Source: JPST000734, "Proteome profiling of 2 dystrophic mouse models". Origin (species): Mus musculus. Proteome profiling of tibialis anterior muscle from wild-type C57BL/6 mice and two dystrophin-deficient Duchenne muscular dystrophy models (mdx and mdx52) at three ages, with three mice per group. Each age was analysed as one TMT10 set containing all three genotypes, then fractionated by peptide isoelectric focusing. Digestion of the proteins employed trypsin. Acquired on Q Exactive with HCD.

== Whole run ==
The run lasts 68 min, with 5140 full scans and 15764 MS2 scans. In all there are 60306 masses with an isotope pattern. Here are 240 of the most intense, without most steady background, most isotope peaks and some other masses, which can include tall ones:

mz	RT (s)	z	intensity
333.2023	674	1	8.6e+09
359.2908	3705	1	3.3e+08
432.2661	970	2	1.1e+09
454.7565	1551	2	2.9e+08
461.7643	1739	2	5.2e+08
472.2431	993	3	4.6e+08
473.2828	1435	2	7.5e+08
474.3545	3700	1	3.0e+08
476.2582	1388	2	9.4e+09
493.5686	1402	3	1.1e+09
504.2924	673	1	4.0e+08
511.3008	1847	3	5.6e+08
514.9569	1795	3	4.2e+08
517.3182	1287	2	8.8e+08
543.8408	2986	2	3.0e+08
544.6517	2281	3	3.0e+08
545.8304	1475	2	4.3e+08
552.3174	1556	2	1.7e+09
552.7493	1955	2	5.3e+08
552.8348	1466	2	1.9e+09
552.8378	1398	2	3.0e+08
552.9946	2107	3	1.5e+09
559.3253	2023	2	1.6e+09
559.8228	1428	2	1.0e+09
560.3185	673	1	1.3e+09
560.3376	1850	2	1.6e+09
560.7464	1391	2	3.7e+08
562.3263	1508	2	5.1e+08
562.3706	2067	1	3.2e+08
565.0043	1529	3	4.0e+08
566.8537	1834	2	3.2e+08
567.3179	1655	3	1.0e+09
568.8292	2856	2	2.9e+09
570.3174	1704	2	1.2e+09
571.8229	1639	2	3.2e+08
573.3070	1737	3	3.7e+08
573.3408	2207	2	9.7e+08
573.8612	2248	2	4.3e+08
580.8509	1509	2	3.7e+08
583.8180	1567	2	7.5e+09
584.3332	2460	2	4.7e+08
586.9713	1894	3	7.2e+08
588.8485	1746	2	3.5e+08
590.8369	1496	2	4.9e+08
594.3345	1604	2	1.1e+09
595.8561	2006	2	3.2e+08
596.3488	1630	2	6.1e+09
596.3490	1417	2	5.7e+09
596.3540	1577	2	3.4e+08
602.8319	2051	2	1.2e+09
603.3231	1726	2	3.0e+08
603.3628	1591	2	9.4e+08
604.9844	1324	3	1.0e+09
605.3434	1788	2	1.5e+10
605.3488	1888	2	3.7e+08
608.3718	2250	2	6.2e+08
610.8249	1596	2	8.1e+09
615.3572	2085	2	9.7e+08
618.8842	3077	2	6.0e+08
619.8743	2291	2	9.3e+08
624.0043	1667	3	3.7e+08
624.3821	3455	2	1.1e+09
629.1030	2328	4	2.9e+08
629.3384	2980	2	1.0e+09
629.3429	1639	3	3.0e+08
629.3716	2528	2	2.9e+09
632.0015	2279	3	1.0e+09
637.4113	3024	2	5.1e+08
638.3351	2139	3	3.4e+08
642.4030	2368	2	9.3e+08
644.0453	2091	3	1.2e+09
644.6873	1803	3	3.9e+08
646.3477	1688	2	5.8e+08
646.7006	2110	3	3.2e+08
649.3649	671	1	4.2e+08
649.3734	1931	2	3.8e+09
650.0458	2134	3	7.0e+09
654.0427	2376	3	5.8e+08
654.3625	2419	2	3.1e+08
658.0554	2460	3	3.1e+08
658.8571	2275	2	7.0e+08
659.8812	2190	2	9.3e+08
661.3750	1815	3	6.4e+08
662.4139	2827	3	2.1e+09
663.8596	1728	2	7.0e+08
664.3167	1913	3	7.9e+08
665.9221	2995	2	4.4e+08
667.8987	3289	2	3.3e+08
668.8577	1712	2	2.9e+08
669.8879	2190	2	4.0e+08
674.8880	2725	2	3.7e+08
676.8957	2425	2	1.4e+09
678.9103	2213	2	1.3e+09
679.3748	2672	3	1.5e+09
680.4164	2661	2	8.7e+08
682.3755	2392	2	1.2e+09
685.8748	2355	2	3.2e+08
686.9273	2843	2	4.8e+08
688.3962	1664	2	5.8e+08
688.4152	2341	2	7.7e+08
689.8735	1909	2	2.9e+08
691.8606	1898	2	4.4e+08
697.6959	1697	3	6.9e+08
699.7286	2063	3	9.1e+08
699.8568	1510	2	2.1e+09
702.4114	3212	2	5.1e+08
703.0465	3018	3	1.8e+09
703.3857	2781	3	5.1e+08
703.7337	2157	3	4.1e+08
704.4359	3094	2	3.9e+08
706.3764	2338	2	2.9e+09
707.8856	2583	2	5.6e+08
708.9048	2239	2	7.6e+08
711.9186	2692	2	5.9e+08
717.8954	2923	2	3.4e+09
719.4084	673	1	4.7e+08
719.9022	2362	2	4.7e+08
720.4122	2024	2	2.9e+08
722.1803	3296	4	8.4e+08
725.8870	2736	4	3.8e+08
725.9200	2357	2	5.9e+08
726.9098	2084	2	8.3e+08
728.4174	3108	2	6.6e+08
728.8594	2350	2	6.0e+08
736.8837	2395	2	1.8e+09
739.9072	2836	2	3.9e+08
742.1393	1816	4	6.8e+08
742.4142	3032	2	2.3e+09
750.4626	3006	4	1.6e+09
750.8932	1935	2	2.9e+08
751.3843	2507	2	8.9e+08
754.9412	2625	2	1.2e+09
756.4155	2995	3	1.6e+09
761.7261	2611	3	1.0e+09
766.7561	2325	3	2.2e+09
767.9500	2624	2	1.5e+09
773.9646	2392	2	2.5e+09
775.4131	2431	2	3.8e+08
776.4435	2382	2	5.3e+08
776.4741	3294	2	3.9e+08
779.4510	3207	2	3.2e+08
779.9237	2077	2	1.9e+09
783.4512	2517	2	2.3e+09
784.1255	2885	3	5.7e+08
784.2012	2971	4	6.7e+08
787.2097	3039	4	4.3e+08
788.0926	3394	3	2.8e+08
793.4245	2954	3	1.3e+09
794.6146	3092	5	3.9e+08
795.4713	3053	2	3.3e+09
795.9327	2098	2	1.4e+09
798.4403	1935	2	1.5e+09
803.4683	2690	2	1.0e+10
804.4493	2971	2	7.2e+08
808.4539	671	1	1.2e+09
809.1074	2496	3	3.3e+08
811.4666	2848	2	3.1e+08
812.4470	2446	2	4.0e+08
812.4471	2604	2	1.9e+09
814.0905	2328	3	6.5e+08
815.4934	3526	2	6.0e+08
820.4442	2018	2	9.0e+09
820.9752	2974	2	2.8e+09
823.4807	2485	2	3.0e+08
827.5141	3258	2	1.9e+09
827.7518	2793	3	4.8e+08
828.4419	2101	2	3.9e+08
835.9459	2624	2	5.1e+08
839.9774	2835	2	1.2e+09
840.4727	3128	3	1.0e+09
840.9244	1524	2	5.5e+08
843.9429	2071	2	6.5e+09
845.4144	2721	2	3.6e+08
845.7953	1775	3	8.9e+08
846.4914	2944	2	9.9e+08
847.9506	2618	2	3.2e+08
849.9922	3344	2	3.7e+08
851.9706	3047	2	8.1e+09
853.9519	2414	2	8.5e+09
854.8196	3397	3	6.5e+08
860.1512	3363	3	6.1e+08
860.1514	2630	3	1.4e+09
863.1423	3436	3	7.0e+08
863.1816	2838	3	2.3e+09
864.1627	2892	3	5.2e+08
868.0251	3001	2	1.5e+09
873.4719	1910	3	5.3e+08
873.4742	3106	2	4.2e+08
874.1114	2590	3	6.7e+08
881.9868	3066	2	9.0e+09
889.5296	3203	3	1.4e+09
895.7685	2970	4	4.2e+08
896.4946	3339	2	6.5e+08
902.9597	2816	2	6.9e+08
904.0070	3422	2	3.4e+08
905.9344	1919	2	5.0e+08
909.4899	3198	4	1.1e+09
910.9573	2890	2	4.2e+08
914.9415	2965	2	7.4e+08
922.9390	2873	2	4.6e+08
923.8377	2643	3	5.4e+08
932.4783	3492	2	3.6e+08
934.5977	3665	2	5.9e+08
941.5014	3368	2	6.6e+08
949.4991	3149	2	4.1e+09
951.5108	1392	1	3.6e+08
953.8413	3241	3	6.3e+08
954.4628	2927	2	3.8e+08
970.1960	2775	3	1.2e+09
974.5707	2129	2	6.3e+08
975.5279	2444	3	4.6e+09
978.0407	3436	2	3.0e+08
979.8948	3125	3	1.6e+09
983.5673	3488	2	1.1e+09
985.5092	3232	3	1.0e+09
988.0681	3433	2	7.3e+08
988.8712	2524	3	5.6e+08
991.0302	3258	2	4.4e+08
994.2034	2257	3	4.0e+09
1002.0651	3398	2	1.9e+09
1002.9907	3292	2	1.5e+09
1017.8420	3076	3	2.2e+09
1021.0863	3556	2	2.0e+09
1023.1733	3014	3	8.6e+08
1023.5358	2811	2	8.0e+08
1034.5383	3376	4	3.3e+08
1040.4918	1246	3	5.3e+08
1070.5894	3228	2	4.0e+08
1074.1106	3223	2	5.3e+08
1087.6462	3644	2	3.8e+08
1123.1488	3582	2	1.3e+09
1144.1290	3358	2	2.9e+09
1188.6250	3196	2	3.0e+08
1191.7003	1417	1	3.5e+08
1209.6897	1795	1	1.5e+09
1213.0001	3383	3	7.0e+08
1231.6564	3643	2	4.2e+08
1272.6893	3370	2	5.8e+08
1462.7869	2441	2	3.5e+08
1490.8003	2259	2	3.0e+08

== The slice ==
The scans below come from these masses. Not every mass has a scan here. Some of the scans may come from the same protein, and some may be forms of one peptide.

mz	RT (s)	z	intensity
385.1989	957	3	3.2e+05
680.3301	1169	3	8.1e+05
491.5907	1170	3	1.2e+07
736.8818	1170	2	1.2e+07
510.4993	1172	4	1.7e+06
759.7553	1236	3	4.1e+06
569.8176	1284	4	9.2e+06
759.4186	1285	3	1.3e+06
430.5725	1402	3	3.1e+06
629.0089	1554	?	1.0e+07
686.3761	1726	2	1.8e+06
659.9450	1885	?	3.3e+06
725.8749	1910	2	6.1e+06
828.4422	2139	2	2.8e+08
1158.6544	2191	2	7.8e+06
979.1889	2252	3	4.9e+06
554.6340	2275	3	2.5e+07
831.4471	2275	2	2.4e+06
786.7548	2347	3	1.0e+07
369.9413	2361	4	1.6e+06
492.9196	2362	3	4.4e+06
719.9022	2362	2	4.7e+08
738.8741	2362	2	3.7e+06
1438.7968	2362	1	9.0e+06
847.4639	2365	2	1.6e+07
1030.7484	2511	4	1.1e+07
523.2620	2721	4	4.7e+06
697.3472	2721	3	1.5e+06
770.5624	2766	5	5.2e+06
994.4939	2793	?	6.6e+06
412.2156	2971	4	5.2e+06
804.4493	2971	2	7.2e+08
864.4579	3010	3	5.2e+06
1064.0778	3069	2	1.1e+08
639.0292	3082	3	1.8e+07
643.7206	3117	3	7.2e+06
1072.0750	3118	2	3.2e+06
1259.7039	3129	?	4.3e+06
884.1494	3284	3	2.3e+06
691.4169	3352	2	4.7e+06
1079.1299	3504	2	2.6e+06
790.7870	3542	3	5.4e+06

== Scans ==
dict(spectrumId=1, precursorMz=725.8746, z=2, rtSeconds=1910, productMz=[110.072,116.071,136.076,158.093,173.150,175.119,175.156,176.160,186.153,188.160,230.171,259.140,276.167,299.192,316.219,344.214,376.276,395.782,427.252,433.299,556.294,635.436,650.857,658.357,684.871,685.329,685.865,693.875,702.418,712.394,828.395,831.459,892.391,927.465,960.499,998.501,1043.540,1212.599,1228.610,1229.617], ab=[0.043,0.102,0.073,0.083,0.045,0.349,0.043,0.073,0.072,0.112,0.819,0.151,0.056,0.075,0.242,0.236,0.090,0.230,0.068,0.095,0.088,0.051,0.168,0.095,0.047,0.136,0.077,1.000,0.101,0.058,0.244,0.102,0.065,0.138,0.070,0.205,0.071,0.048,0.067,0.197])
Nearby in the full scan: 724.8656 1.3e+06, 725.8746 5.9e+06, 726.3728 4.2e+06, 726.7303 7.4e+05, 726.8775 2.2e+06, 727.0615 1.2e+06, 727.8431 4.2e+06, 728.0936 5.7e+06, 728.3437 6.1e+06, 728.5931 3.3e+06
ID: (+229.16)-NM(+15.99)EEE(+14.02)VAITR
Estimated probability: 85%
Close rivals: (+229.16)-NM(+15.99)EE(+14.02)EVAITR - 5%
Annotation (first sequence):
y1 175.12
y2 276.17
y6 702.42
y7 831.46
y8 960.50
b1 344.21
b5 892.39
y1-NH3 158.09
y2-NH3 259.14
y9-CH4SO 1043.54
b2-CH4SO 427.25
b3-CH4SO 556.29
b5-CH4SO 828.40
b6-CH4SO 927.47
b7-CH4SO 998.50
a1 316.22
precursor-CH4SO(2+) 693.88
intact tag 230.17

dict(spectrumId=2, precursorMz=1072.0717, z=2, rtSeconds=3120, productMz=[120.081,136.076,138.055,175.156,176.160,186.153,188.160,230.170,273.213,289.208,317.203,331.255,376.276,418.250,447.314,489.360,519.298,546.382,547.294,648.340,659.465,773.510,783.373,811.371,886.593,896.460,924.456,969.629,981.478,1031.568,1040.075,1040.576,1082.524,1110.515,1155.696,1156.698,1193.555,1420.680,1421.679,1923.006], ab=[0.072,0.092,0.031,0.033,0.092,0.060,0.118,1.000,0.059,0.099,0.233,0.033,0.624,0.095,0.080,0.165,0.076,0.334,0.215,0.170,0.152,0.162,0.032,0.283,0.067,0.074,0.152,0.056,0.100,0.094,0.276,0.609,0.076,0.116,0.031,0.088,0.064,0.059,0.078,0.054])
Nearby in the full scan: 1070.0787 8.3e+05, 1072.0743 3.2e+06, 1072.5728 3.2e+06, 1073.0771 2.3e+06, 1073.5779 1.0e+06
ID: (+229.16)-STETM(+31.99)IGEM(+15.99)INLGLK(+229.16)
Estimated probability: 90%
Close rivals: none found
Annotation:
y1 376.28
y2 489.36
y3 546.38
y4 659.47
y5 773.51
y6 886.59
b1 317.20
b2 418.25
b3 547.29
b4 648.34
b5 811.37
b6 924.46
b7 981.48
b8 1110.52
y7-CH4SO 969.63
y9-CH4SO 1155.70
b9-CH4SO 1193.56
b11-CH4SO 1420.68
a1 289.21
a3 519.30
a5 783.37
a6 896.46
a8 1082.52
precursor-CH4SO(2+) 1040.08
intact tag 230.17
precursor-CH4SO(2+) isotope 1040.58
b11-CH4SO isotope 1421.68

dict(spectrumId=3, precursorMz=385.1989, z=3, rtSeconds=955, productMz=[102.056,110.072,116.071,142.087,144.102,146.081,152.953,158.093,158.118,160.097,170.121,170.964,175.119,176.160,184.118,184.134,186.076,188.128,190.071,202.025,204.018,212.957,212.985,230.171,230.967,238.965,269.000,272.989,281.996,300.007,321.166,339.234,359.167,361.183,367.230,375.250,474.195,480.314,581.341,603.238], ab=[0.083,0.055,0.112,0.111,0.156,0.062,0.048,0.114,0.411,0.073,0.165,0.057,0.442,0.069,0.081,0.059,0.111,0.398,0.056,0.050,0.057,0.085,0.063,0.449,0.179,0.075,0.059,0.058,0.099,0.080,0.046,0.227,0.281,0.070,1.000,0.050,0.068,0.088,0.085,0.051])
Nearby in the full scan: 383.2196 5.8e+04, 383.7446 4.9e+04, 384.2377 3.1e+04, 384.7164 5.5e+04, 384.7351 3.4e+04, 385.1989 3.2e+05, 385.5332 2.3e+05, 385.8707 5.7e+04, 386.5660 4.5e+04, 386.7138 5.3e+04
ID: (+229.16)-HIAEDSD(-18.01)R
Estimated probability: 70%
Close rivals: (+229.16)-HIAEDS(-18.01)DR - 20%
Annotation (first sequence):
y1 175.12
y3 359.17
y4 474.20
y5 603.24
b1 367.23
b1(2+) 184.12
b2 480.31
y1-NH3 158.09
a1 339.23
immonium E 102.06
immonium H 110.07
intact tag 230.17

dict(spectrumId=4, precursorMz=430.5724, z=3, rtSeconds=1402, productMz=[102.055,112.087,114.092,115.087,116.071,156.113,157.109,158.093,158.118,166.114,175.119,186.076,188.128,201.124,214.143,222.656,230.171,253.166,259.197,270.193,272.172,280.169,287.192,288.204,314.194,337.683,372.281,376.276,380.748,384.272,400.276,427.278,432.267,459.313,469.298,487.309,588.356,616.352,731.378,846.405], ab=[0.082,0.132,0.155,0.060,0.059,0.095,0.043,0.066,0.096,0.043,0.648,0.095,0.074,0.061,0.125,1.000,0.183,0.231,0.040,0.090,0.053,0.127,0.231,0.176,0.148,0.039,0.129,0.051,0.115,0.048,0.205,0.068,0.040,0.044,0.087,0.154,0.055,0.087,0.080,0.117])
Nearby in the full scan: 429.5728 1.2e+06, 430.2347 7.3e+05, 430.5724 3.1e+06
ID: (+229.16)-GLSEDDIRR
Estimated probability: 99%
Close rivals: none found
Annotation:
y1 175.12
y2(2+) 166.11
y3(2+) 222.66
y4(2+) 280.17
y5(2+) 337.68
b1 287.19
b2 400.28
b3 487.31
b4 616.35
b5 731.38
b6 846.41
y1-H2O 157.11
y1-NH3 158.09
y2-NH3 314.19
y3-NH3 427.28
y3-NH3(2+) 214.14
b3-H2O 469.30
a1 259.20
a2 372.28
a3 459.31
a4 588.36
internal LS 201.12
internal IR 270.19
immonium E 102.06
immonium R-NH3 112.09
intact tag 230.17

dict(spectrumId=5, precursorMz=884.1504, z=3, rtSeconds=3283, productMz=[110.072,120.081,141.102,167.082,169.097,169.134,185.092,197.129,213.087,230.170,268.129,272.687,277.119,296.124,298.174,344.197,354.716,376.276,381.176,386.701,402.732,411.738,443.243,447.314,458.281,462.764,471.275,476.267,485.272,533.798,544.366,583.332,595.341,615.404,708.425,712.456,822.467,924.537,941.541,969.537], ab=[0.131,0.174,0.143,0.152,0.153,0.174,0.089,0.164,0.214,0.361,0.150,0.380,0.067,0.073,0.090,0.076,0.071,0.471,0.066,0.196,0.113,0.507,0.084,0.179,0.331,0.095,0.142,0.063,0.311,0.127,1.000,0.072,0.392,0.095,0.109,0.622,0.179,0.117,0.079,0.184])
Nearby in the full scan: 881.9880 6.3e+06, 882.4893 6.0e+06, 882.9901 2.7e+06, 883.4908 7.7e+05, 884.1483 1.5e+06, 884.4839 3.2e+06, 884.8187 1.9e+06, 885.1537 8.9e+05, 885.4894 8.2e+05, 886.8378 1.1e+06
ID: (+229.16)-LDHINFPVFEPSTPDPAPAK(+229.16)
Estimated probability: 99%
Close rivals: none found
Annotation:
y1 376.28
y2 447.31
y3 544.37
y3(2+) 272.69
y4 615.40
y5 712.46
y7 924.54
b2 458.28
b3 595.34
b3(2+) 298.17
b4 708.43
b4(2+) 354.72
b5 822.47
b5(2+) 411.74
b6 969.54
b6(2+) 485.27
b7(2+) 533.80
b8(2+) 583.33
b5-H2O(2+) 402.73
b6-H2O(2+) 476.27
a6 941.54
internal PA-CO 141.10
internal PS-H2O 167.08
internal PA 169.10
internal PV-CO 169.13
internal PS 185.09
internal PV 197.13
internal PD 213.09
internal FE 277.12
internal FPV 344.20
internal PDPA 381.18
immonium H 110.07
immonium F 120.08
intact tag 230.17

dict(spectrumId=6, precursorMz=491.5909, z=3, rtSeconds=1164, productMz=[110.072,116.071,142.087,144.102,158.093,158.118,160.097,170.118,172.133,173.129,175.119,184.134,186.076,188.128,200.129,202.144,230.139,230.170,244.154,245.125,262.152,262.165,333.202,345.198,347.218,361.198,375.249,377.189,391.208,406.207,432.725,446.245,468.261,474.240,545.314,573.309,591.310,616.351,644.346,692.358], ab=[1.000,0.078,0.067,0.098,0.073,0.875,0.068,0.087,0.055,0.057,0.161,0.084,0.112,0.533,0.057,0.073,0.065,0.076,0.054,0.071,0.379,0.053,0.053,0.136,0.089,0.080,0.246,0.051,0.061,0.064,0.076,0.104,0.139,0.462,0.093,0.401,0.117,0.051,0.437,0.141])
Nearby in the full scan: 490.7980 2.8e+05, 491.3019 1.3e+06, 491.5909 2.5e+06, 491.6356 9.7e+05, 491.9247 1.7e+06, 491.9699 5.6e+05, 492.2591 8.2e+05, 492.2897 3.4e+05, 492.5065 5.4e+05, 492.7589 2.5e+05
ID: (+229.16)-DEVAHTVTESR
Estimated probability: 99%
Close rivals: none found
Annotation:
y1 175.12
y2 262.15
y5 591.31
y6 692.36
b1 345.20
b2 474.24
b3 573.31
b4 644.35
b5(2+) 391.21
y1-NH3 158.09
y2-NH3 245.13
y7-H2O(2+) 406.21
b6-H2O(2+) 432.73
a2 446.25
a3 545.31
a4 616.35
immonium H 110.07
intact tag 230.17

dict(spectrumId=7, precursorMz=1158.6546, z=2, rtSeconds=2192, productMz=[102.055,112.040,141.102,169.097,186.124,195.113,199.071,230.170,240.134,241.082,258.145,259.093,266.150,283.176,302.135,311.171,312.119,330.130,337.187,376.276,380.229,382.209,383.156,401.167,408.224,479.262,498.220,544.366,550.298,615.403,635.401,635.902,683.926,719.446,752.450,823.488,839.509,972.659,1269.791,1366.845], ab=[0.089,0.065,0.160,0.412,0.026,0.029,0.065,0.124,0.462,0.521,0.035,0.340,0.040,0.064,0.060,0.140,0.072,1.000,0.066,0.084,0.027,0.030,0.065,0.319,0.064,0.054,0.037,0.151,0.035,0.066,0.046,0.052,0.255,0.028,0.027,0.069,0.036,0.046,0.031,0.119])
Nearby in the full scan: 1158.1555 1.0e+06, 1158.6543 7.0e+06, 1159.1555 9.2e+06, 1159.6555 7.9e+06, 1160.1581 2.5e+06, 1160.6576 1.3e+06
ID: (+42.01)-SEAAPAAPAAAPPAEK(+229.16)APAK(+229.16)
Estimated probability: 99%
Close rivals: none found
Annotation:
y1 376.28
y3 544.37
y4 615.40
y5 972.66
y8 1269.79
y9 1366.85
y10(2+) 719.45
b2 259.09
b3 330.13
b4 401.17
b5 498.22
b2-H2O 241.08
b3-H2O 312.12
b4-H2O 383.16
a1 102.06
a3 302.14
internal AP-CO 141.10
internal AP 169.10
internal PP 195.11
internal AAP 240.13
internal APP 266.15
internal AAPA 311.17
internal PAAP 337.19
internal PAAPA 408.22
internal PAAPAA 479.26
internal PPAEK(+229.16) 752.45
internal PPAEK(+229.16)A 823.49
intact tag 230.17

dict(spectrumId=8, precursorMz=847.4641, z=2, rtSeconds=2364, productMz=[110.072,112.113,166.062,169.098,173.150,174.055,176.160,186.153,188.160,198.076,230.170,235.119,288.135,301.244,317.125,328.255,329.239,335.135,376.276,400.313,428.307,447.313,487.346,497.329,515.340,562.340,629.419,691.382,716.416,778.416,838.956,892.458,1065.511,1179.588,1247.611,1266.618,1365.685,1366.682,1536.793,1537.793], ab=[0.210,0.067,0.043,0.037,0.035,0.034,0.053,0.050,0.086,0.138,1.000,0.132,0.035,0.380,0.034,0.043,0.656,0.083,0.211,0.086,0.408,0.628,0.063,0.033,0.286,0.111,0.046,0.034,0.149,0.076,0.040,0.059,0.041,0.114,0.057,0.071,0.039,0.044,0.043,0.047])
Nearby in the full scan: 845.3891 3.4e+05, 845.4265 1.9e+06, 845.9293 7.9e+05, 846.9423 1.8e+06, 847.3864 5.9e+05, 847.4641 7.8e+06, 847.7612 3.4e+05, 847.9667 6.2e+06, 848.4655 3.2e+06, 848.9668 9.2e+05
ID: (+229.16)-VVSPW(+3.99)NSEDAK(+229.16)
Estimated probability: 90%
Close rivals: none found
Annotation:
y1 376.28
y2 447.31
y3 562.34
y4 691.38
y5 778.42
y6 892.46
y8 1179.59
y9 1266.62
y10 1365.69
b1 329.24
b2 428.31
b3 515.34
b9 1247.61
y7-NH3 1065.51
b3-H2O 497.33
a1 301.24
a2 400.31
a3 487.35
precursor-NH3(2+) 838.96
internal PW(+3.99) 288.14
intact tag 230.17
y10 isotope 1366.68

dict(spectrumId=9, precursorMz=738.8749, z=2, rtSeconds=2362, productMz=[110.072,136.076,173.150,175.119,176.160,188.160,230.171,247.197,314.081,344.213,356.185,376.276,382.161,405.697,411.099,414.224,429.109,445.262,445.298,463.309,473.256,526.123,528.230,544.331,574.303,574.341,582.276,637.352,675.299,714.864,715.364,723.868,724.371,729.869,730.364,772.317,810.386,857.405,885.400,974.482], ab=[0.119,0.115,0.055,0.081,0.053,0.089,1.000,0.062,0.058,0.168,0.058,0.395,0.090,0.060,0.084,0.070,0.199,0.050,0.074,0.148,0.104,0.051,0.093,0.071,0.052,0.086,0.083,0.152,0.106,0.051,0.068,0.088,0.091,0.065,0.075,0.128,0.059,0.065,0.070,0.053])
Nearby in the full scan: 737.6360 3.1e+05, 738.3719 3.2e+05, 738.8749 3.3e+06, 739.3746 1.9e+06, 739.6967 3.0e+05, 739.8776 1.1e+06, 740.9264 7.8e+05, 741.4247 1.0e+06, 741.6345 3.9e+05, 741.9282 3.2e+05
ID: (+229.16)-NEFNLESK(+229.16) and a calcium ion in place of two protons (+37.947 Da), position not fixed by the fragments
Estimated probability: 90%
Close rivals: none found
Annotation:
y1 376.28
y2 463.31
b1 344.21
b4 772.32
b5 885.40
y2-H2O 445.30
y3-H2O 574.34
a5 857.41
precursor-H2O(2+) 729.87
precursor-NH3(2+) 730.36
internal E(+37.95)FN-H2O 411.10
internal E(+37.95)FN 429.11
intact tag 230.17

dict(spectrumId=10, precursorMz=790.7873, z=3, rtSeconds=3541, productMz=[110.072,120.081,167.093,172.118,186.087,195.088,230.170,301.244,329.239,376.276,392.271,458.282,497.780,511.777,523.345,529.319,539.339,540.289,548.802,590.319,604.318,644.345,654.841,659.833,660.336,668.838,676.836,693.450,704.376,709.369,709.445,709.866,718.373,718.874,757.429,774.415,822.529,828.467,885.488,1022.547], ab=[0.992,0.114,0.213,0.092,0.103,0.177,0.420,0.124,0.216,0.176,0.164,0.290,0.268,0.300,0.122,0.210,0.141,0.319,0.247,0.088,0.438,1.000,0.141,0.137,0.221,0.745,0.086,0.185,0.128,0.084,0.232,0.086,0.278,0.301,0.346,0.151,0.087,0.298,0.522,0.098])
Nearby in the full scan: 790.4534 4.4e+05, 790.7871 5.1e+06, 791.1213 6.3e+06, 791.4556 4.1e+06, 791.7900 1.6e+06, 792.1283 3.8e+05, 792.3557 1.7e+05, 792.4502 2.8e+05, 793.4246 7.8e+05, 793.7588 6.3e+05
ID: no reliable match

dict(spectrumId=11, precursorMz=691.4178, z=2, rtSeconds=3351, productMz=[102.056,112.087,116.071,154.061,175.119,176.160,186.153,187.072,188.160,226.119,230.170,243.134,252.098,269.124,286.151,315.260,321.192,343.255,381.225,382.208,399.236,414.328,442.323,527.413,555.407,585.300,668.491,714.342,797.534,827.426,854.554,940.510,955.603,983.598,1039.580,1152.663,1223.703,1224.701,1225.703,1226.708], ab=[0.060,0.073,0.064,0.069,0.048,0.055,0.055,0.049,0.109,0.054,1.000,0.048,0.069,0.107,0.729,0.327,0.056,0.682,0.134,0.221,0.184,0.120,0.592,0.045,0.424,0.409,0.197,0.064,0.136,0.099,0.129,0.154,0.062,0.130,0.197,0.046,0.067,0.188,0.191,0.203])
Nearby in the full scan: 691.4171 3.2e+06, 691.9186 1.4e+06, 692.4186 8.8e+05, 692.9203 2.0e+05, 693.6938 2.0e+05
ID: (+229.16)-LVILEGELE(-18.01)R
Estimated probability: 90%
Close rivals: none found
Annotation:
y1 175.12
y2 286.15
y3 399.24
y5 585.30
y6 714.34
y7 827.43
y8 940.51
y9 1039.58
b1 343.26
b2 442.32
b3 555.41
b4 668.49
b5 797.53
b6 854.55
b7 983.60
y2-NH3 269.12
y3-H2O 381.23
y3-NH3 382.21
a1 315.26
a2 414.33
a3 527.41
a7 955.60
internal EG 187.07
internal LE 243.13
immonium E 102.06
immonium R-NH3 112.09
intact tag 230.17

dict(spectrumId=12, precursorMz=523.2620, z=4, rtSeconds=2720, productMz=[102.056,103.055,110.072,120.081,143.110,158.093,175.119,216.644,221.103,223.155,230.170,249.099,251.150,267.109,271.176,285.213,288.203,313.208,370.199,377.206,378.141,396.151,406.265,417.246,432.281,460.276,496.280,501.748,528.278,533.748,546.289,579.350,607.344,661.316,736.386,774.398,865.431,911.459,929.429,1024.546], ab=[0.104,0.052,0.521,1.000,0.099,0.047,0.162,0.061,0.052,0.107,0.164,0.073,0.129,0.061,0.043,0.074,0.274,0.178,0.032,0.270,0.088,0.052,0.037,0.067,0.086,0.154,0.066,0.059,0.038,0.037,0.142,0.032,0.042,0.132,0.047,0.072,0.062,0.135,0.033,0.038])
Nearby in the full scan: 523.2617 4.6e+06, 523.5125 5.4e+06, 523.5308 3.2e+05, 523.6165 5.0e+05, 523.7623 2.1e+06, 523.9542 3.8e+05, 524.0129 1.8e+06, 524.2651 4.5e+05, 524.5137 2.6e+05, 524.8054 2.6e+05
ID: (+229.16)-M(+15.99)FFEEHLHLDEEIR
Estimated probability: 99%
Close rivals: none found
Annotation:
y1 175.12
y2 288.20
y3 417.25
y4 546.29
y5 661.32
y6 774.40
y7 911.46
y8 1024.55
b1 377.21
b5 929.43
b6(2+) 533.75
y1-NH3 158.09
y2-NH3 271.18
y4-H2O 528.28
b2-CH4SO 460.28
b3-CH4SO 607.34
b4-CH4SO 736.39
b5-CH4SO 865.43
a2 496.28
internal HL-CO 223.16
internal EH-H2O 249.10
internal HL 251.15
internal EH 267.11
internal EEH-H2O 378.14
internal EEH 396.15
immonium E 102.06
immonium H 110.07
immonium F 120.08
intact tag 230.17

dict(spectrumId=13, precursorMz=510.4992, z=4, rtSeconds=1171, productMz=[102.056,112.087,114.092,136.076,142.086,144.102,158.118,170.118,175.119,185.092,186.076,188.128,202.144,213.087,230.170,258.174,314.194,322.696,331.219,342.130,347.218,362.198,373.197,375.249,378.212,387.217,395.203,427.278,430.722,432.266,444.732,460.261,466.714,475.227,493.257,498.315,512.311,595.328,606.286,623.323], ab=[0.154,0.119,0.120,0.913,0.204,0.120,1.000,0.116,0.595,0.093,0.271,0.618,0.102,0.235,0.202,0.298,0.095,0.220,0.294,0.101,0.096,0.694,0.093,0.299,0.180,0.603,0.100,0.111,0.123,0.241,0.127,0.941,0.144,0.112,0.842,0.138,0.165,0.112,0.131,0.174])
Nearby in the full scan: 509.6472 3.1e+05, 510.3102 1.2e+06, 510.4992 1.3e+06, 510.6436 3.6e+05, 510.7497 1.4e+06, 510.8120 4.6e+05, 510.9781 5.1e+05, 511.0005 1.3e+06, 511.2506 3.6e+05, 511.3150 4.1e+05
ID: (+229.16)-GTEYMQDPDEEALRR
Estimated probability: 99%
Close rivals: none found
Annotation:
y1 175.12
y2 331.22
y4(2+) 258.17
y5(2+) 322.70
y6(2+) 387.22
y7(2+) 444.73
y8(2+) 493.26
y2-NH3 314.19
y3-NH3 427.28
y4-NH3 498.32
y6-H2O(2+) 378.21
y10-NH3(2+) 606.29
internal DP-CO 185.09
internal DP 213.09
internal PDE 342.13
immonium E 102.06
immonium R-NH3 112.09
immonium Y 136.08
intact tag 230.17

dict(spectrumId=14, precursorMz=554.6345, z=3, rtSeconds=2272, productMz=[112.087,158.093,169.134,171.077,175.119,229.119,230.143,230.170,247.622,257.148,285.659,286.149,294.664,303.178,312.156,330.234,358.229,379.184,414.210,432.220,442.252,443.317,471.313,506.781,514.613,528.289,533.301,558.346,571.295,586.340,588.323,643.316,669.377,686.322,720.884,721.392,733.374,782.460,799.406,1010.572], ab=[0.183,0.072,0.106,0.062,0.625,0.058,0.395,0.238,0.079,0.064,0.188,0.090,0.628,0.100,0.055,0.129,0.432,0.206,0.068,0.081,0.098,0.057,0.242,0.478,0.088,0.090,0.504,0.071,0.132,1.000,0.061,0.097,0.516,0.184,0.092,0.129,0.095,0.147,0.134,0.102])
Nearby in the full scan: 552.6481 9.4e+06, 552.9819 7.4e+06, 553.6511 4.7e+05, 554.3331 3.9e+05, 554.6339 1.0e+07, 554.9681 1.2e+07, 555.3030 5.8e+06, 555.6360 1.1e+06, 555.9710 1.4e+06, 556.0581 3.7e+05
ID: (+229.16)-QLDM(+15.99)ILDEQRR
Estimated probability: 99%
Close rivals: none found
Annotation:
y1 175.12
y3(2+) 230.14
y4 588.32
y4(2+) 294.66
b1 358.23
b2 471.31
b3 586.34
b4 733.37
y1-NH3 158.09
y3-NH3 442.25
y4-NH3 571.30
y4-H2O(2+) 285.66
y4-NH3(2+) 286.15
y5-NH3 686.32
y6-NH3 799.41
b4-CH4SO 669.38
b5-CH4SO 782.46
b7-CH4SO 1010.57
a1 330.23
a2 443.32
a3 558.35
precursor-CH4SO(3+) 533.30
internal LD 229.12
internal EQR 414.21
immonium R-NH3 112.09
intact tag 230.17

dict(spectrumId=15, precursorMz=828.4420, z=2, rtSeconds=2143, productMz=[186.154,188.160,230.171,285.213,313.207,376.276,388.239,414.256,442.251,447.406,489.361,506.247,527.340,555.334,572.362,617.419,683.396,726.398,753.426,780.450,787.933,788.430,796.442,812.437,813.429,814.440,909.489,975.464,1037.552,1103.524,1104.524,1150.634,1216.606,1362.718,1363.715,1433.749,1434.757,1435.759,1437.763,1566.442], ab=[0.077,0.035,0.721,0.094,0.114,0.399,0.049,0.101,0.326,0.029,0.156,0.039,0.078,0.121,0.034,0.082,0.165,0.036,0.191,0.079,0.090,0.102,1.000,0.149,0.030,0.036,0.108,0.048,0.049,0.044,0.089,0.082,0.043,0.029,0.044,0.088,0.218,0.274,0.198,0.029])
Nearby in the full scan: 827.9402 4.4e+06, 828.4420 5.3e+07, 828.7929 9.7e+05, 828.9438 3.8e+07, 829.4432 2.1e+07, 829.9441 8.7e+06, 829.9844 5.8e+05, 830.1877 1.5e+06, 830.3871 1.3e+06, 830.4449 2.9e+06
ID: (+229.16)-M(+15.99)ELQEM(+31.99)QLK(+229.16)
Estimated probability: 90%
Close rivals: none found
Annotation:
y1 376.28
y2 489.36
y3 617.42
y4 780.45
y5 909.49
y6 1037.55
y7 1150.63
b2 506.25
b2-CH4SO 442.25
b3-CH4SO 555.33
b4-CH4SO 683.40
b5-CH4SO 812.44
b6-CH4SO 975.46
b7-CH4SO 1103.52
b8-CH4SO 1216.61
precursor-CH4SO(2+) 796.44
intact tag 230.17

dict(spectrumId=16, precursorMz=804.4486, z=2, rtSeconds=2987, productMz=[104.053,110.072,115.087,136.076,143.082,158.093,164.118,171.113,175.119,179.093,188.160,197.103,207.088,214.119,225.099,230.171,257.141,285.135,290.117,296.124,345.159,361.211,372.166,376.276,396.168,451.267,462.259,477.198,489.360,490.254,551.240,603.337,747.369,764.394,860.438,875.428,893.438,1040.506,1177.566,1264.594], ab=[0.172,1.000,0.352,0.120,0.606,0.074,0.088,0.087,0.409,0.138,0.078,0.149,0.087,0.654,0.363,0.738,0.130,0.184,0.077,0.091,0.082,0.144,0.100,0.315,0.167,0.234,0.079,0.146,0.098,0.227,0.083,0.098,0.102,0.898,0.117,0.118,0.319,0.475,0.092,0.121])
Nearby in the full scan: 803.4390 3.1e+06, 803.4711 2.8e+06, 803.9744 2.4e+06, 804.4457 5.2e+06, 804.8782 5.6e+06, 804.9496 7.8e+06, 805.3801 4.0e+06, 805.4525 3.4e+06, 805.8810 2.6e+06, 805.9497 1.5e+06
ID: (+229.16)-MELQEMQLK(+229.16)
Estimated probability: 90%
Close rivals: none found
Annotation:
y1 376.28
y2 489.36
b1 361.21
b2 490.25
b3 603.34
b5 860.44
a2 462.26
immonium M 104.05
intact tag 230.17

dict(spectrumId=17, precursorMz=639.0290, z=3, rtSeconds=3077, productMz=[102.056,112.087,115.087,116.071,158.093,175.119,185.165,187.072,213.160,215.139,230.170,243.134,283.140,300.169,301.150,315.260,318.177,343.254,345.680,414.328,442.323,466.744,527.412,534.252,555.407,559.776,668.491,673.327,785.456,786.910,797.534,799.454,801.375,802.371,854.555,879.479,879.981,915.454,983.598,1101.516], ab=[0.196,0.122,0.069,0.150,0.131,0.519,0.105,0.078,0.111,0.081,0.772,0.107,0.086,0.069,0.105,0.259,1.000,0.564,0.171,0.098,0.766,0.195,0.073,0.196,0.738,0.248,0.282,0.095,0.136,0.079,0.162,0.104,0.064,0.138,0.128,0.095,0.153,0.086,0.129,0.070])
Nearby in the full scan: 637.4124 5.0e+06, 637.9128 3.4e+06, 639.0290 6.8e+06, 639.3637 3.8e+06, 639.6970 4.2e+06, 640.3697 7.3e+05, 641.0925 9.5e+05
Relative to scan 11, the neutral mass is about 533.24 Da heavier. Shared peaks include scan 11's b1, b2, b3, b4, b5, b6, b7 and y1.
ID: (+229.16)-LVILEGELERSEE(+14.02)R
Estimated probability: 90%
Close rivals: none found
Annotation:
y1 175.12
y2 318.18
y4 534.25
y5(2+) 345.68
y7(2+) 466.74
y9(2+) 559.78
y13(2+) 786.91
b1 343.25
b2 442.32
b3 555.41
b4 668.49
b5 797.53
b6 854.56
b7 983.60
b12(2+) 799.45
y1-NH3 158.09
y2-H2O 300.17
y2-NH3 301.15
y5-NH3 673.33
y6-NH3 802.37
y7-NH3 915.45
y9-NH3 1101.52
a1 315.26
a2 414.33
a3 527.41
internal VI-CO 185.17
internal EG 187.07
internal VI 213.16
internal LE-CO 215.14
internal LE 243.13
immonium E 102.06
immonium R-NH3 112.09
intact tag 230.17

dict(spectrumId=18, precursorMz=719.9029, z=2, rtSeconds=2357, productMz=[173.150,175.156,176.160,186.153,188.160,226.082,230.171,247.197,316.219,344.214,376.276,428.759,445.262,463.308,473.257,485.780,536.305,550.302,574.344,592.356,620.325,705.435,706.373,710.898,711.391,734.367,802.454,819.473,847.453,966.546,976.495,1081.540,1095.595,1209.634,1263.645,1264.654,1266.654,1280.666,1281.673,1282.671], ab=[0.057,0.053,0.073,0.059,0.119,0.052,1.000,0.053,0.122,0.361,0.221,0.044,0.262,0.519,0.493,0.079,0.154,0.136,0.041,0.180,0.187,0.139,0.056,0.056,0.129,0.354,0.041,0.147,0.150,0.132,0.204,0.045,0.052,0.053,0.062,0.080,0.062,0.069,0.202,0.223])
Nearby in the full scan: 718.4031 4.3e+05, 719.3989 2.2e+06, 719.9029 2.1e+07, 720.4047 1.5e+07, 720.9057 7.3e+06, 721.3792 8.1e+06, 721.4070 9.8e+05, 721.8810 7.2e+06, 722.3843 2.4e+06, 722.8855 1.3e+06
Compared with scan 9, the neutral mass is about 37.94 Da lighter. The peaks in common include scan 9's b1, y1 and y2. Moved by the same mass: scan 9's b4 to 734.37, b5 to 847.45.
ID: (+229.16)-NEFNLESK(+229.16)
Estimated probability: 99%
Close rivals: none found
Annotation:
y1 376.28
y2 463.31
y3 592.36
y4 705.44
y5 819.47
y6 966.55
y7 1095.60
b1 344.21
b2 473.26
b3 620.33
b4 734.37
b5 847.45
b6 976.50
y3-H2O 574.34
y5-NH3 802.45
a1 316.22
a2 445.26
a4 706.37
precursor-H2O(2+) 710.90
precursor-NH3(2+) 711.39
intact tag 230.17

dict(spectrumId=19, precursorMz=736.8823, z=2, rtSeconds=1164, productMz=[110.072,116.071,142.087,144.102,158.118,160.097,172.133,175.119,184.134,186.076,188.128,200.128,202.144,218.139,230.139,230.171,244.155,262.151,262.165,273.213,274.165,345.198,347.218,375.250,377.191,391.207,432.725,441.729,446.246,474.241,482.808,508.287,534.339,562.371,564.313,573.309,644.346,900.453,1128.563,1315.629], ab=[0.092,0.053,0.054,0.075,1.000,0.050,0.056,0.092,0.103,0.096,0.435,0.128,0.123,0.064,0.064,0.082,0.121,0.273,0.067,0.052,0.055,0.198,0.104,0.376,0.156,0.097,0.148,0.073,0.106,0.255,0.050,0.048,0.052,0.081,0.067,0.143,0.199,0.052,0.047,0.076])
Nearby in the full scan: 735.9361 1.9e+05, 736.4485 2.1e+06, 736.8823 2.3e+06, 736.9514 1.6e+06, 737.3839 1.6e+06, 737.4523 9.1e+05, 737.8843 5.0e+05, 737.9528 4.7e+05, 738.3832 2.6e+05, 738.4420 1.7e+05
Same neutral mass as scan 6, at another charge and at about the same time. The peaks in common include scan 6's b1, b2, b3, b4, b5(2+), y1 and y2.
ID: (+229.16)-DEVAHTVTESR
Estimated probability: 99%
Close rivals: none found
Annotation:
y1 175.12
y2 262.15
y8 900.45
y10 1128.56
b1 345.20
b2 474.24
b3 573.31
b4 644.35
b5(2+) 391.21
b6(2+) 441.73
b6-H2O(2+) 432.73
a2 446.25
immonium H 110.07
intact tag 230.17

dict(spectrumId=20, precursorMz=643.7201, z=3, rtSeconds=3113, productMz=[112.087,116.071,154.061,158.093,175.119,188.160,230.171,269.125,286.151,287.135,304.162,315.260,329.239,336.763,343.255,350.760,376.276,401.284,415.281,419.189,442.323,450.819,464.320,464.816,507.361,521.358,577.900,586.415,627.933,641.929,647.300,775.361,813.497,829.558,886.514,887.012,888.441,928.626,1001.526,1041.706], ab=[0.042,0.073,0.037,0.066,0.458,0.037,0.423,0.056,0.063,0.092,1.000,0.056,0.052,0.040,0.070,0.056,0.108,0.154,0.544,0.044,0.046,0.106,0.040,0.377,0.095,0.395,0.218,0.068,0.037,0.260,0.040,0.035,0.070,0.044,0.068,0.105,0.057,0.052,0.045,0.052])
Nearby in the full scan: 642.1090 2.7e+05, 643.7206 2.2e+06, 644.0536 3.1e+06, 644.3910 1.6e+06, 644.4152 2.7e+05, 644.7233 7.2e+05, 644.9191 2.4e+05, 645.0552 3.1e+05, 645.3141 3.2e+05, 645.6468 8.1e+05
ID: (+229.16)-LK(+229.16)EVLLQVEDER
Estimated probability: 99%
Close rivals: none found
Annotation:
y1 175.12
y2 304.16
y3 419.19
y5 647.30
y6 775.36
y7 888.44
y8 1001.53
b1 343.26
b2(2+) 350.76
b3 829.56
b3(2+) 415.28
b4 928.63
b4(2+) 464.82
b5 1041.71
b5(2+) 521.36
b6(2+) 577.90
b7(2+) 641.93
b10(2+) 813.50
y1-NH3 158.09
y2-H2O 286.15
y2-NH3 287.14
a1 315.26
immonium R-NH3 112.09
intact tag 230.17

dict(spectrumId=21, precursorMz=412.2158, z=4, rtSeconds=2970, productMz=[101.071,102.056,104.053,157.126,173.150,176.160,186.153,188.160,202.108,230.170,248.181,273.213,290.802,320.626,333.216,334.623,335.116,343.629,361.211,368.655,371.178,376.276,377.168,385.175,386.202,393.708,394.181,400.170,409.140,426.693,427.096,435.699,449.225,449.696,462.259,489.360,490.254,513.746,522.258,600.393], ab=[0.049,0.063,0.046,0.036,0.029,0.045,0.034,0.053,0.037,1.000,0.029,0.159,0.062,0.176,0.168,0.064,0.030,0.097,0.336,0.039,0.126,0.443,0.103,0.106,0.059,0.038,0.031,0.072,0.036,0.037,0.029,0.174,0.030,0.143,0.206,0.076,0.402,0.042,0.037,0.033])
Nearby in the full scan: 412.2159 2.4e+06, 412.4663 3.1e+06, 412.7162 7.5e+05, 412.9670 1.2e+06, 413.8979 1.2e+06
Relative to scan 16, the neutral mass is about 37.95 Da heavier. Shared peaks include scan 16's b1, b2, y1 and y2.
ID: (+229.16)-MELQEMQLK(+229.16) + a calcium ion in place of two protons (+37.947 Da) (site open)
Estimated probability: 90%
Close rivals: none found
Annotation:
y1 376.28
y2 489.36
y6(2+) 522.26
b1 361.21
b2 490.25
y3-NH3 600.39
y5-H2O(2+) 449.23
y6-NH3(2+) 513.75
a1 333.22
a2 462.26
internal LQE(+37.95) 409.14
internal QE(+37.95)M 427.10
immonium Q 101.07
immonium E 102.06
immonium M 104.05
intact tag 230.17

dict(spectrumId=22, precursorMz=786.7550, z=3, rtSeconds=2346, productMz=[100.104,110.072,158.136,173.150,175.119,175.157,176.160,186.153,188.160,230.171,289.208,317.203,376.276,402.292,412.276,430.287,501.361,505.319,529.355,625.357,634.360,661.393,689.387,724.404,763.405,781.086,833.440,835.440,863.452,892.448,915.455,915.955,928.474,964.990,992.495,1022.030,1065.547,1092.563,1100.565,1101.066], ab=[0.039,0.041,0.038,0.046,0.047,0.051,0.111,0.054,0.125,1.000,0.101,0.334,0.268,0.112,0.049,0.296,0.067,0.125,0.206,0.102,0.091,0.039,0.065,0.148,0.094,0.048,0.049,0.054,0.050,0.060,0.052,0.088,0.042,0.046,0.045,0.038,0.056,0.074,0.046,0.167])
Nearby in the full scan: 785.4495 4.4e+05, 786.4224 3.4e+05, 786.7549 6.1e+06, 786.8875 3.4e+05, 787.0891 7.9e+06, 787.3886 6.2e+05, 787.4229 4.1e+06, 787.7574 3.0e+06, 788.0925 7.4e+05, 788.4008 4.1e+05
ID: (+229.16)-SLVC(+57.02)SGFEK(+229.16)EEEEK(+229.16)
Estimated probability: 99%
Close rivals: none found
Annotation:
y1 376.28
y2 505.32
y3 634.36
y4 763.41
y5 892.45
y6(2+) 625.36
y10(2+) 835.44
y11(2+) 915.46
y12(2+) 964.99
b1 317.20
b2 430.29
b3 529.36
b4 689.39
b6 833.44
b2-H2O 412.28
a1 289.21
a2 402.29
a3 501.36
a4 661.39
precursor-NH3(3+) 781.09
intact tag 230.17
y11(2+) isotope 915.96

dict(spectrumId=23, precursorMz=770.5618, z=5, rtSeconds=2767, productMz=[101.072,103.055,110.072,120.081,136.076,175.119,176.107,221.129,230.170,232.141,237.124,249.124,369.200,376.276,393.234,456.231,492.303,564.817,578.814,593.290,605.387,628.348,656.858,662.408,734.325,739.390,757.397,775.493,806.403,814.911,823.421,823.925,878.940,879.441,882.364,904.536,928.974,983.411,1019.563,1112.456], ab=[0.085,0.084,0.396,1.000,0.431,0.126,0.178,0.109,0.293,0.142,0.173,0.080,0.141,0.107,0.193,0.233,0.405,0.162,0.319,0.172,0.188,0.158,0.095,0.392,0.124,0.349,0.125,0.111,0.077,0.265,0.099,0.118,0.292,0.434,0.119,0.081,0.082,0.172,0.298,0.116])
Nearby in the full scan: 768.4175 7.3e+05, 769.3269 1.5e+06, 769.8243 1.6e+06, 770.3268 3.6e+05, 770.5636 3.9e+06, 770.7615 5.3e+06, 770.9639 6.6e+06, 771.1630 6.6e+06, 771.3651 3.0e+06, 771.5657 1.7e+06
ID: (+229.16)-YVIGLEDHVGSNDQVFTYN(+0.98)GANLETC(+57.02)EHSHGR
Estimated probability: 85%
Close rivals: none found
Annotation:
y1 175.12
y2 232.14
y3 369.20
y4 456.23
y5 593.29
y7 882.36
y8 983.41
y9 1112.46
y13(2+) 734.33
b1 393.23
b2 492.30
b3 605.39
b4 662.41
b5 775.49
b6 904.54
b7 1019.56
b8(2+) 578.81
b9(2+) 628.35
b10(2+) 656.86
b12(2+) 757.40
b13(2+) 814.91
b14(2+) 878.94
b13-NH3(2+) 806.40
internal FT-CO 221.13
internal FT 249.12
immonium Q 101.07
immonium H 110.07
immonium F 120.08
immonium Y 136.08
intact tag 230.17
b14(2+) isotope 879.44

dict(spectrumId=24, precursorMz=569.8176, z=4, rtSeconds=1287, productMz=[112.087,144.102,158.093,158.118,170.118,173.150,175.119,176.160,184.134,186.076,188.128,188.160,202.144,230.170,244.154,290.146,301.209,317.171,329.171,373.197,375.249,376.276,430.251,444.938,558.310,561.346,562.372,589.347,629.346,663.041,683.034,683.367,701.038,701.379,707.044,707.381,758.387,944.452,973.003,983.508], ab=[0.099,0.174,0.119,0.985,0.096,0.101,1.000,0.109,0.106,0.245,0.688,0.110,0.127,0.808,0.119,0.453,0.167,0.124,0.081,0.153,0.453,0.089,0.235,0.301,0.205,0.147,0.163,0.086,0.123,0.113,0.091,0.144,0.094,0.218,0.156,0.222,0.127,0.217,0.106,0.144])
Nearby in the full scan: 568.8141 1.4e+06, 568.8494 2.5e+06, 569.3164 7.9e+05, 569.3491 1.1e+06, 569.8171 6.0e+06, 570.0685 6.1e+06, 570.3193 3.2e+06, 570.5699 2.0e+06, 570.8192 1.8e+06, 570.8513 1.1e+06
ID: (+229.16)-AEQAEADK(+229.16)K(+229.16)QAEDR
Estimated probability: 95%
Close rivals: none found
Annotation:
y1 175.12
y2 290.15
y7(3+) 444.94
b1 301.21
b2 430.25
b3 558.31
b4 629.35
b5 758.39
b7 944.45
b12(3+) 663.04
b13(3+) 701.38
y1-NH3 158.09
immonium R-NH3 112.09
intact tag 230.17

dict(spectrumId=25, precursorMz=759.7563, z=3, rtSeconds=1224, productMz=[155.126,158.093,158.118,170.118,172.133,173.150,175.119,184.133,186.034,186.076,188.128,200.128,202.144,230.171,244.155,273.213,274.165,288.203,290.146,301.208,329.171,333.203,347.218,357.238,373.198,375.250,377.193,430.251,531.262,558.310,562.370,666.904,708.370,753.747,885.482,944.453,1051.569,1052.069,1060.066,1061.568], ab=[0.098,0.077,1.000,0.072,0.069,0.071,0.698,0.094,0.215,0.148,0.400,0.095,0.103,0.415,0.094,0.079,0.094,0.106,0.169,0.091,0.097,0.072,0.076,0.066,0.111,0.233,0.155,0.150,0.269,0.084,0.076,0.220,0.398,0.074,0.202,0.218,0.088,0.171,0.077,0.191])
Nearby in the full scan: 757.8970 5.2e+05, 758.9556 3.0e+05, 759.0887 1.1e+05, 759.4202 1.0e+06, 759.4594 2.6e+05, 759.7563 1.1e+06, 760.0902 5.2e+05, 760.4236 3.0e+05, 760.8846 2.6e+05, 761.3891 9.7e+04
ID: (+229.16)-AEQAEADK(+229.16)K(+229.16)QAEDR picked at isotope +1
Estimated probability: 90%
Close rivals: none found
Annotation:
y1 175.12
y2 290.15
y7(2+) 666.90
b1 301.21
b2 430.25
b3 558.31
b7 944.45
b13(2+) 1051.57
y1-NH3 158.09
a1 273.21
precursor-NH3(3+) 753.75
intact tag 230.17
b13(2+) isotope 1052.07

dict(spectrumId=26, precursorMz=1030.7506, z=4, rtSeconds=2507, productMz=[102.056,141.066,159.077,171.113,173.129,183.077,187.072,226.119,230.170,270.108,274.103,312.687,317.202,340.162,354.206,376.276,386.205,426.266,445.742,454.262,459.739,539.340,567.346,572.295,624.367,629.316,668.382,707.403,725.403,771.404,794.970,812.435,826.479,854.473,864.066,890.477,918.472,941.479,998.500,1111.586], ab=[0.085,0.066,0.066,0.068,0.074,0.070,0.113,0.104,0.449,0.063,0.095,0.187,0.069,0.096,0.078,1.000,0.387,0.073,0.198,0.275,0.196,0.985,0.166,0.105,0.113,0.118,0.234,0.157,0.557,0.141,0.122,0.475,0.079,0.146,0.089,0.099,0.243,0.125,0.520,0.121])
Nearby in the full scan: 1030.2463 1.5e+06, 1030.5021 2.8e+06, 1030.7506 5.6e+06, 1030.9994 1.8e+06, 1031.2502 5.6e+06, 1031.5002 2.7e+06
ID: (+229.16)-SHLGM(+15.99)FPQNSTSEANRDTETGTEASILGESGEYK(+229.16) picked at isotope +2
Estimated probability: 90%
Close rivals: none found
Annotation:
y1 376.28
y2 539.34
y3 668.38
y4 725.40
y5 812.44
y6 941.48
y7 998.50
y8 1111.59
b1 317.20
b2 454.26
b3 567.35
b4 624.37
b4(2+) 312.69
b5 771.40
b5(2+) 386.21
b6 918.47
b6(2+) 459.74
b8(2+) 572.30
b9(2+) 629.32
b5-CH4SO 707.40
b6-CH4SO 854.47
a2 426.27
a6 890.48
internal TG-H2O 141.07
internal TG 159.08
internal LG 171.11
internal GE 187.07
internal PQ 226.12
internal GES 274.10
internal PQN 340.16
immonium E 102.06
intact tag 230.17

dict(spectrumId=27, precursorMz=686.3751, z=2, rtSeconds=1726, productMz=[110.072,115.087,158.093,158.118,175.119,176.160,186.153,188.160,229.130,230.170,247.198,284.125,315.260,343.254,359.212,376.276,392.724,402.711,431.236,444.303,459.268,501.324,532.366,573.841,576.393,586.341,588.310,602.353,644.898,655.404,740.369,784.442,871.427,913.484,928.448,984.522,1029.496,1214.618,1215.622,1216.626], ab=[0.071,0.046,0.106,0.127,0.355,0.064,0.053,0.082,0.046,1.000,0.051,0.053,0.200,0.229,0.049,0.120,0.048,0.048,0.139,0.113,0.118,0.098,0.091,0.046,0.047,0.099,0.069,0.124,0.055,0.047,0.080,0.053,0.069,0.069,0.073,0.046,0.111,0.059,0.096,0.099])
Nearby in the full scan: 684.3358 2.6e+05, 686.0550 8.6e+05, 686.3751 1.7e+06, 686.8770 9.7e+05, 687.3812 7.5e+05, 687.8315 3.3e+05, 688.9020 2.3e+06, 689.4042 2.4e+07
ID: (+229.16)-LTGPGEEAAAAR
Estimated probability: 99%
Close rivals: none found
Annotation:
y1 175.12
y5 459.27
y6 588.31
y9 871.43
y10 928.45
y11 1029.50
b1 343.25
b2 444.30
b3 501.32
b5 655.40
b6 784.44
b7 913.48
b8 984.52
y1-NH3 158.09
y2-NH3 229.13
a1 315.26
internal PGE 284.13
intact tag 230.17

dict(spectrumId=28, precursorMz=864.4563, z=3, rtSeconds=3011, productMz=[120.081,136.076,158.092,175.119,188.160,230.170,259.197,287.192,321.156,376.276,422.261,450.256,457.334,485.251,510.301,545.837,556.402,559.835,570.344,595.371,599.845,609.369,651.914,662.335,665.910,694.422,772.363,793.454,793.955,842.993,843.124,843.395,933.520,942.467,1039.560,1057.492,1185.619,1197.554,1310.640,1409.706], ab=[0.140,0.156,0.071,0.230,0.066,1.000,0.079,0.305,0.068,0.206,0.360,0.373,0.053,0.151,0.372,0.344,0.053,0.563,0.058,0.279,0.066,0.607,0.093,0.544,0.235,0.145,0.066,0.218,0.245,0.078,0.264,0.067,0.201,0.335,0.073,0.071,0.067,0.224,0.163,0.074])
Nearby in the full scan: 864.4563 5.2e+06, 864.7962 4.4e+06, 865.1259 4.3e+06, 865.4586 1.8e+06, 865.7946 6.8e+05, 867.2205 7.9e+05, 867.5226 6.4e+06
ID: (+229.16)-GYPDK(+229.16)VVIGM(+15.99)DVAASEFYR
Estimated probability: 99%
Close rivals: none found
Annotation:
y1 175.12
y3 485.25
y6 772.36
y7 843.40
y8 942.47
y9 1057.49
b1 287.19
b2 450.26
b4 662.34
b5(2+) 510.30
b6(2+) 559.84
b7(2+) 609.37
b8(2+) 665.91
b9(2+) 694.42
y1-NH3 158.09
y2-NH3 321.16
y11-CH4SO 1197.55
y12-CH4SO 1310.64
y13-CH4SO 1409.71
a1 259.20
a2 422.26
precursor-CH4SO(3+) 843.12
internal K(+229.16)V 457.33
internal K(+229.16)VV 556.40
internal PDK(+229.16) 570.34
immonium F 120.08
immonium Y 136.08
intact tag 230.17

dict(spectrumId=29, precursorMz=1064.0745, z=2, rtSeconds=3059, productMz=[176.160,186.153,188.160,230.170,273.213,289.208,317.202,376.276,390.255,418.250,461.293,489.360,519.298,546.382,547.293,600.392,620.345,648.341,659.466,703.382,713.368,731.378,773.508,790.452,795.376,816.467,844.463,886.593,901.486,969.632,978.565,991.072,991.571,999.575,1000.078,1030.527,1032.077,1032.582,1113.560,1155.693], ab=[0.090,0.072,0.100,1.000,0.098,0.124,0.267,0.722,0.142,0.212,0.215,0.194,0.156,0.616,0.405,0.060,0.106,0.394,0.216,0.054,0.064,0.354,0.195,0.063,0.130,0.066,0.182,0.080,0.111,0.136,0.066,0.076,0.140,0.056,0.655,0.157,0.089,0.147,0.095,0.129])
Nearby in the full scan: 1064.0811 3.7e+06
Relative to scan 2, the neutral mass is about 15.99 Da lighter. Shared peaks include that scan's b3, b4, y1, y2, y3, y4, y5 and y6. Moved by the same mass: that scan's b5 to 795.38.
ID: (+229.16)-STETM(+15.99)IGEM(+15.99)INLGLK(+229.16)
Estimated probability: 99%
Close rivals: none found
Annotation:
y1 376.28
y2 489.36
y3 546.38
y4 659.47
y5 773.51
y6 886.59
b1 317.20
b2 418.25
b3 547.29
b4 648.34
b5 795.38
y7-CH4SO 969.63
y9-CH4SO 1155.69
b5-CH4SO 731.38
b6-CH4SO 844.46
b7-CH4SO 901.49
b8-CH4SO 1030.53
a1 289.21
a2 390.26
a3 519.30
a4 620.35
precursor-CH4SO(2+) 1032.08
intact tag 230.17
precursor-CH4SO(2+) isotope 1032.58

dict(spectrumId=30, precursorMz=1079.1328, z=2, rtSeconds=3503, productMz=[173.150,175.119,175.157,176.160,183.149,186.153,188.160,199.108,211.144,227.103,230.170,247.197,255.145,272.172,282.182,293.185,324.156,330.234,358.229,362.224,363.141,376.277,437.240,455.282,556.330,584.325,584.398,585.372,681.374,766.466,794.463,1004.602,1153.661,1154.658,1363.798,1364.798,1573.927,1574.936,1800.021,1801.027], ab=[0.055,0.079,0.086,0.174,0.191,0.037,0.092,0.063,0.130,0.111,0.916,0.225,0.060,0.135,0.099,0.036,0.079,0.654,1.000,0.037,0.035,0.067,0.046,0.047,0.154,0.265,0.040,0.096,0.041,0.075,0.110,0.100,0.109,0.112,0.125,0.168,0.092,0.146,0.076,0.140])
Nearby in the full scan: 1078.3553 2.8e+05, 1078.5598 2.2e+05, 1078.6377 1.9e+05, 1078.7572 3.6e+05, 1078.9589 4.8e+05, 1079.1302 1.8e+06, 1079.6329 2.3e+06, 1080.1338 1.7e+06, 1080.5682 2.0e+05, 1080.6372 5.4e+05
ID: (+229.16)-QPEPLPLPLAASETLVPR
Estimated probability: 99%
Close rivals: none found
Annotation:
y1 175.12
y2 272.17
y5 585.37
y11 1153.66
y13 1363.80
y15 1573.93
y17 1800.02
b1 358.23
b2 455.28
b3 584.33
b4 681.37
b5 794.46
b7 1004.60
y2-NH3 255.15
a1 330.23
a3 556.33
a5 766.47
internal PL-CO 183.15
internal PE-CO 199.11
internal PL 211.14
internal PE 227.10
internal PLA 282.18
internal PEP 324.16
internal PEPL 437.24
intact tag 230.17
y11 isotope 1154.66
y13 isotope 1364.80
y15 isotope 1574.94
y17 isotope 1801.03

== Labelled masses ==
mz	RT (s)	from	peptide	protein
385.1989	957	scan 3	(+229.16)-HIAEDSD(-18.01)R (site uncertain)	Tpm2
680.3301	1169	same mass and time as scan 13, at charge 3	(+229.16)-GTEYMQDPDEEALRR	Ldb3
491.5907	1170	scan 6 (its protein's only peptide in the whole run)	(+229.16)-DEVAHTVTESR	Akt2 (rests on one peptide)
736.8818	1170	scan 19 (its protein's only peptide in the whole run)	(+229.16)-DEVAHTVTESR	Akt2 (rests on one peptide)
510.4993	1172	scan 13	(+229.16)-GTEYMQDPDEEALRR	Ldb3
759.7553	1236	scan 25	(+229.16)-AEQAEADK(+229.16)K(+229.16)QAEDR picked at isotope +1	Tpm2
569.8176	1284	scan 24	(+229.16)-AEQAEADK(+229.16)K(+229.16)QAEDR	Tpm2
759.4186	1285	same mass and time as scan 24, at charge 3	(+229.16)-AEQAEADK(+229.16)K(+229.16)QAEDR	Tpm2
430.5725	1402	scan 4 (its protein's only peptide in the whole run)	(+229.16)-GLSEDDIRR	Coq8b (rests on one peptide)
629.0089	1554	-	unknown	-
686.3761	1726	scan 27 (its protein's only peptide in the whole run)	(+229.16)-LTGPGEEAAAAR	Leng9 (rests on one peptide)
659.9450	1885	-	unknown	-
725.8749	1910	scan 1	(+229.16)-NM(+15.99)EEE(+14.02)VAITR (site uncertain)	Ogdh
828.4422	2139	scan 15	(+229.16)-M(+15.99)ELQEM(+31.99)QLK(+229.16)	Tpm2
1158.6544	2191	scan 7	(+42.01)-SEAAPAAPAAAPPAEK(+229.16)APAK(+229.16)	H1-2
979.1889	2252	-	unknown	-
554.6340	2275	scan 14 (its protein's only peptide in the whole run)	(+229.16)-QLDM(+15.99)ILDEQRR	Lman1 (rests on one peptide)
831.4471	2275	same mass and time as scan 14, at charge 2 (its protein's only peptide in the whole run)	(+229.16)-QLDM(+15.99)ILDEQRR	Lman1 (rests on one peptide)
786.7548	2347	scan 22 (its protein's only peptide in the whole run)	(+229.16)-SLVC(+57.02)SGFEK(+229.16)EEEEK(+229.16)	Cmc4 (rests on one peptide)
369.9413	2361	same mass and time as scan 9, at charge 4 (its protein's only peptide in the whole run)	(+229.16)-NEFNLESK(+229.16) and a calcium ion in place of two protons (+37.947 Da), position not fixed by the fragments	Rab11b (or a close relative) (rests on one peptide)
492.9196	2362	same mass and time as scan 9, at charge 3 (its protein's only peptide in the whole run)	(+229.16)-NEFNLESK(+229.16) and a calcium ion in place of two protons (+37.947 Da), position not fixed by the fragments	Rab11b (or a close relative) (rests on one peptide)
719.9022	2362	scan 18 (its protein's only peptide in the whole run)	(+229.16)-NEFNLESK(+229.16)	Rab11b (or a close relative) (rests on one peptide)
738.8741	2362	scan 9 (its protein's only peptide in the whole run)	(+229.16)-NEFNLESK(+229.16), carrying a calcium ion in place of two protons (+37.947 Da) at an undetermined site	Rab11b (or a close relative) (rests on one peptide)
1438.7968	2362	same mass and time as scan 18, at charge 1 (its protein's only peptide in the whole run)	(+229.16)-NEFNLESK(+229.16)	Rab11b (or a close relative) (rests on one peptide)
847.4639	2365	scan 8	(+229.16)-VVSPW(+3.99)NSEDAK(+229.16)	Pdhb
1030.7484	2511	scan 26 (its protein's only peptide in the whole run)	(+229.16)-SHLGM(+15.99)FPQNSTSEANRDTETGTEASILGESGEYK(+229.16) picked at isotope +2	Ptrh2 (rests on one peptide)
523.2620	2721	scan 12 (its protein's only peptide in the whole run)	(+229.16)-M(+15.99)FFEEHLHLDEEIR	Adi1 (rests on one peptide)
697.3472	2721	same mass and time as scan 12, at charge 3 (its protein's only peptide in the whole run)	(+229.16)-M(+15.99)FFEEHLHLDEEIR	Adi1 (rests on one peptide)
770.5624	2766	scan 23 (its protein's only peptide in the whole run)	(+229.16)-YVIGLEDHVGSNDQVFTYN(+0.98)GANLETC(+57.02)EHSHGR	Nid2 (rests on one peptide)
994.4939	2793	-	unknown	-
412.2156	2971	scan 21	(+229.16)-MELQEMQLK(+229.16) with a calcium ion in place of two protons (+37.947 Da); the site is not settled	Tpm2
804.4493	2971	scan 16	(+229.16)-MELQEMQLK(+229.16)	Tpm2
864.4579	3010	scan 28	(+229.16)-GYPDK(+229.16)VVIGM(+15.99)DVAASEFYR	Eno3
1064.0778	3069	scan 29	(+229.16)-STETM(+15.99)IGEM(+15.99)INLGLK(+229.16)	Synm
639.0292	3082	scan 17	(+229.16)-LVILEGELERSEE(+14.02)R	Tpm2
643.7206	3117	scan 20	(+229.16)-LK(+229.16)EVLLQVEDER	Myh11
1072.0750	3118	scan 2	(+229.16)-STETM(+31.99)IGEM(+15.99)INLGLK(+229.16)	Synm
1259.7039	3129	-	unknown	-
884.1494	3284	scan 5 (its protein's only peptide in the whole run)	(+229.16)-LDHINFPVFEPSTPDPAPAK(+229.16)	Smg8 (rests on one peptide)
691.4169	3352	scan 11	(+229.16)-LVILEGELE(-18.01)R	Tpm2
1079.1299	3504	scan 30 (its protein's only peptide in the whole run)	(+229.16)-QPEPLPLPLAASETLVPR	Pcm1 (rests on one peptide)
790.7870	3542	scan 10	unknown	-

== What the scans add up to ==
- Scans 3, 11, 15, 16, 17, 21, 24 and 25: 5 peptides of Tropomyosin beta chain (Tpm2, P58774). These scans cover residues 22-35, 141-149, 153-160 and 169-182 of its 284 residues.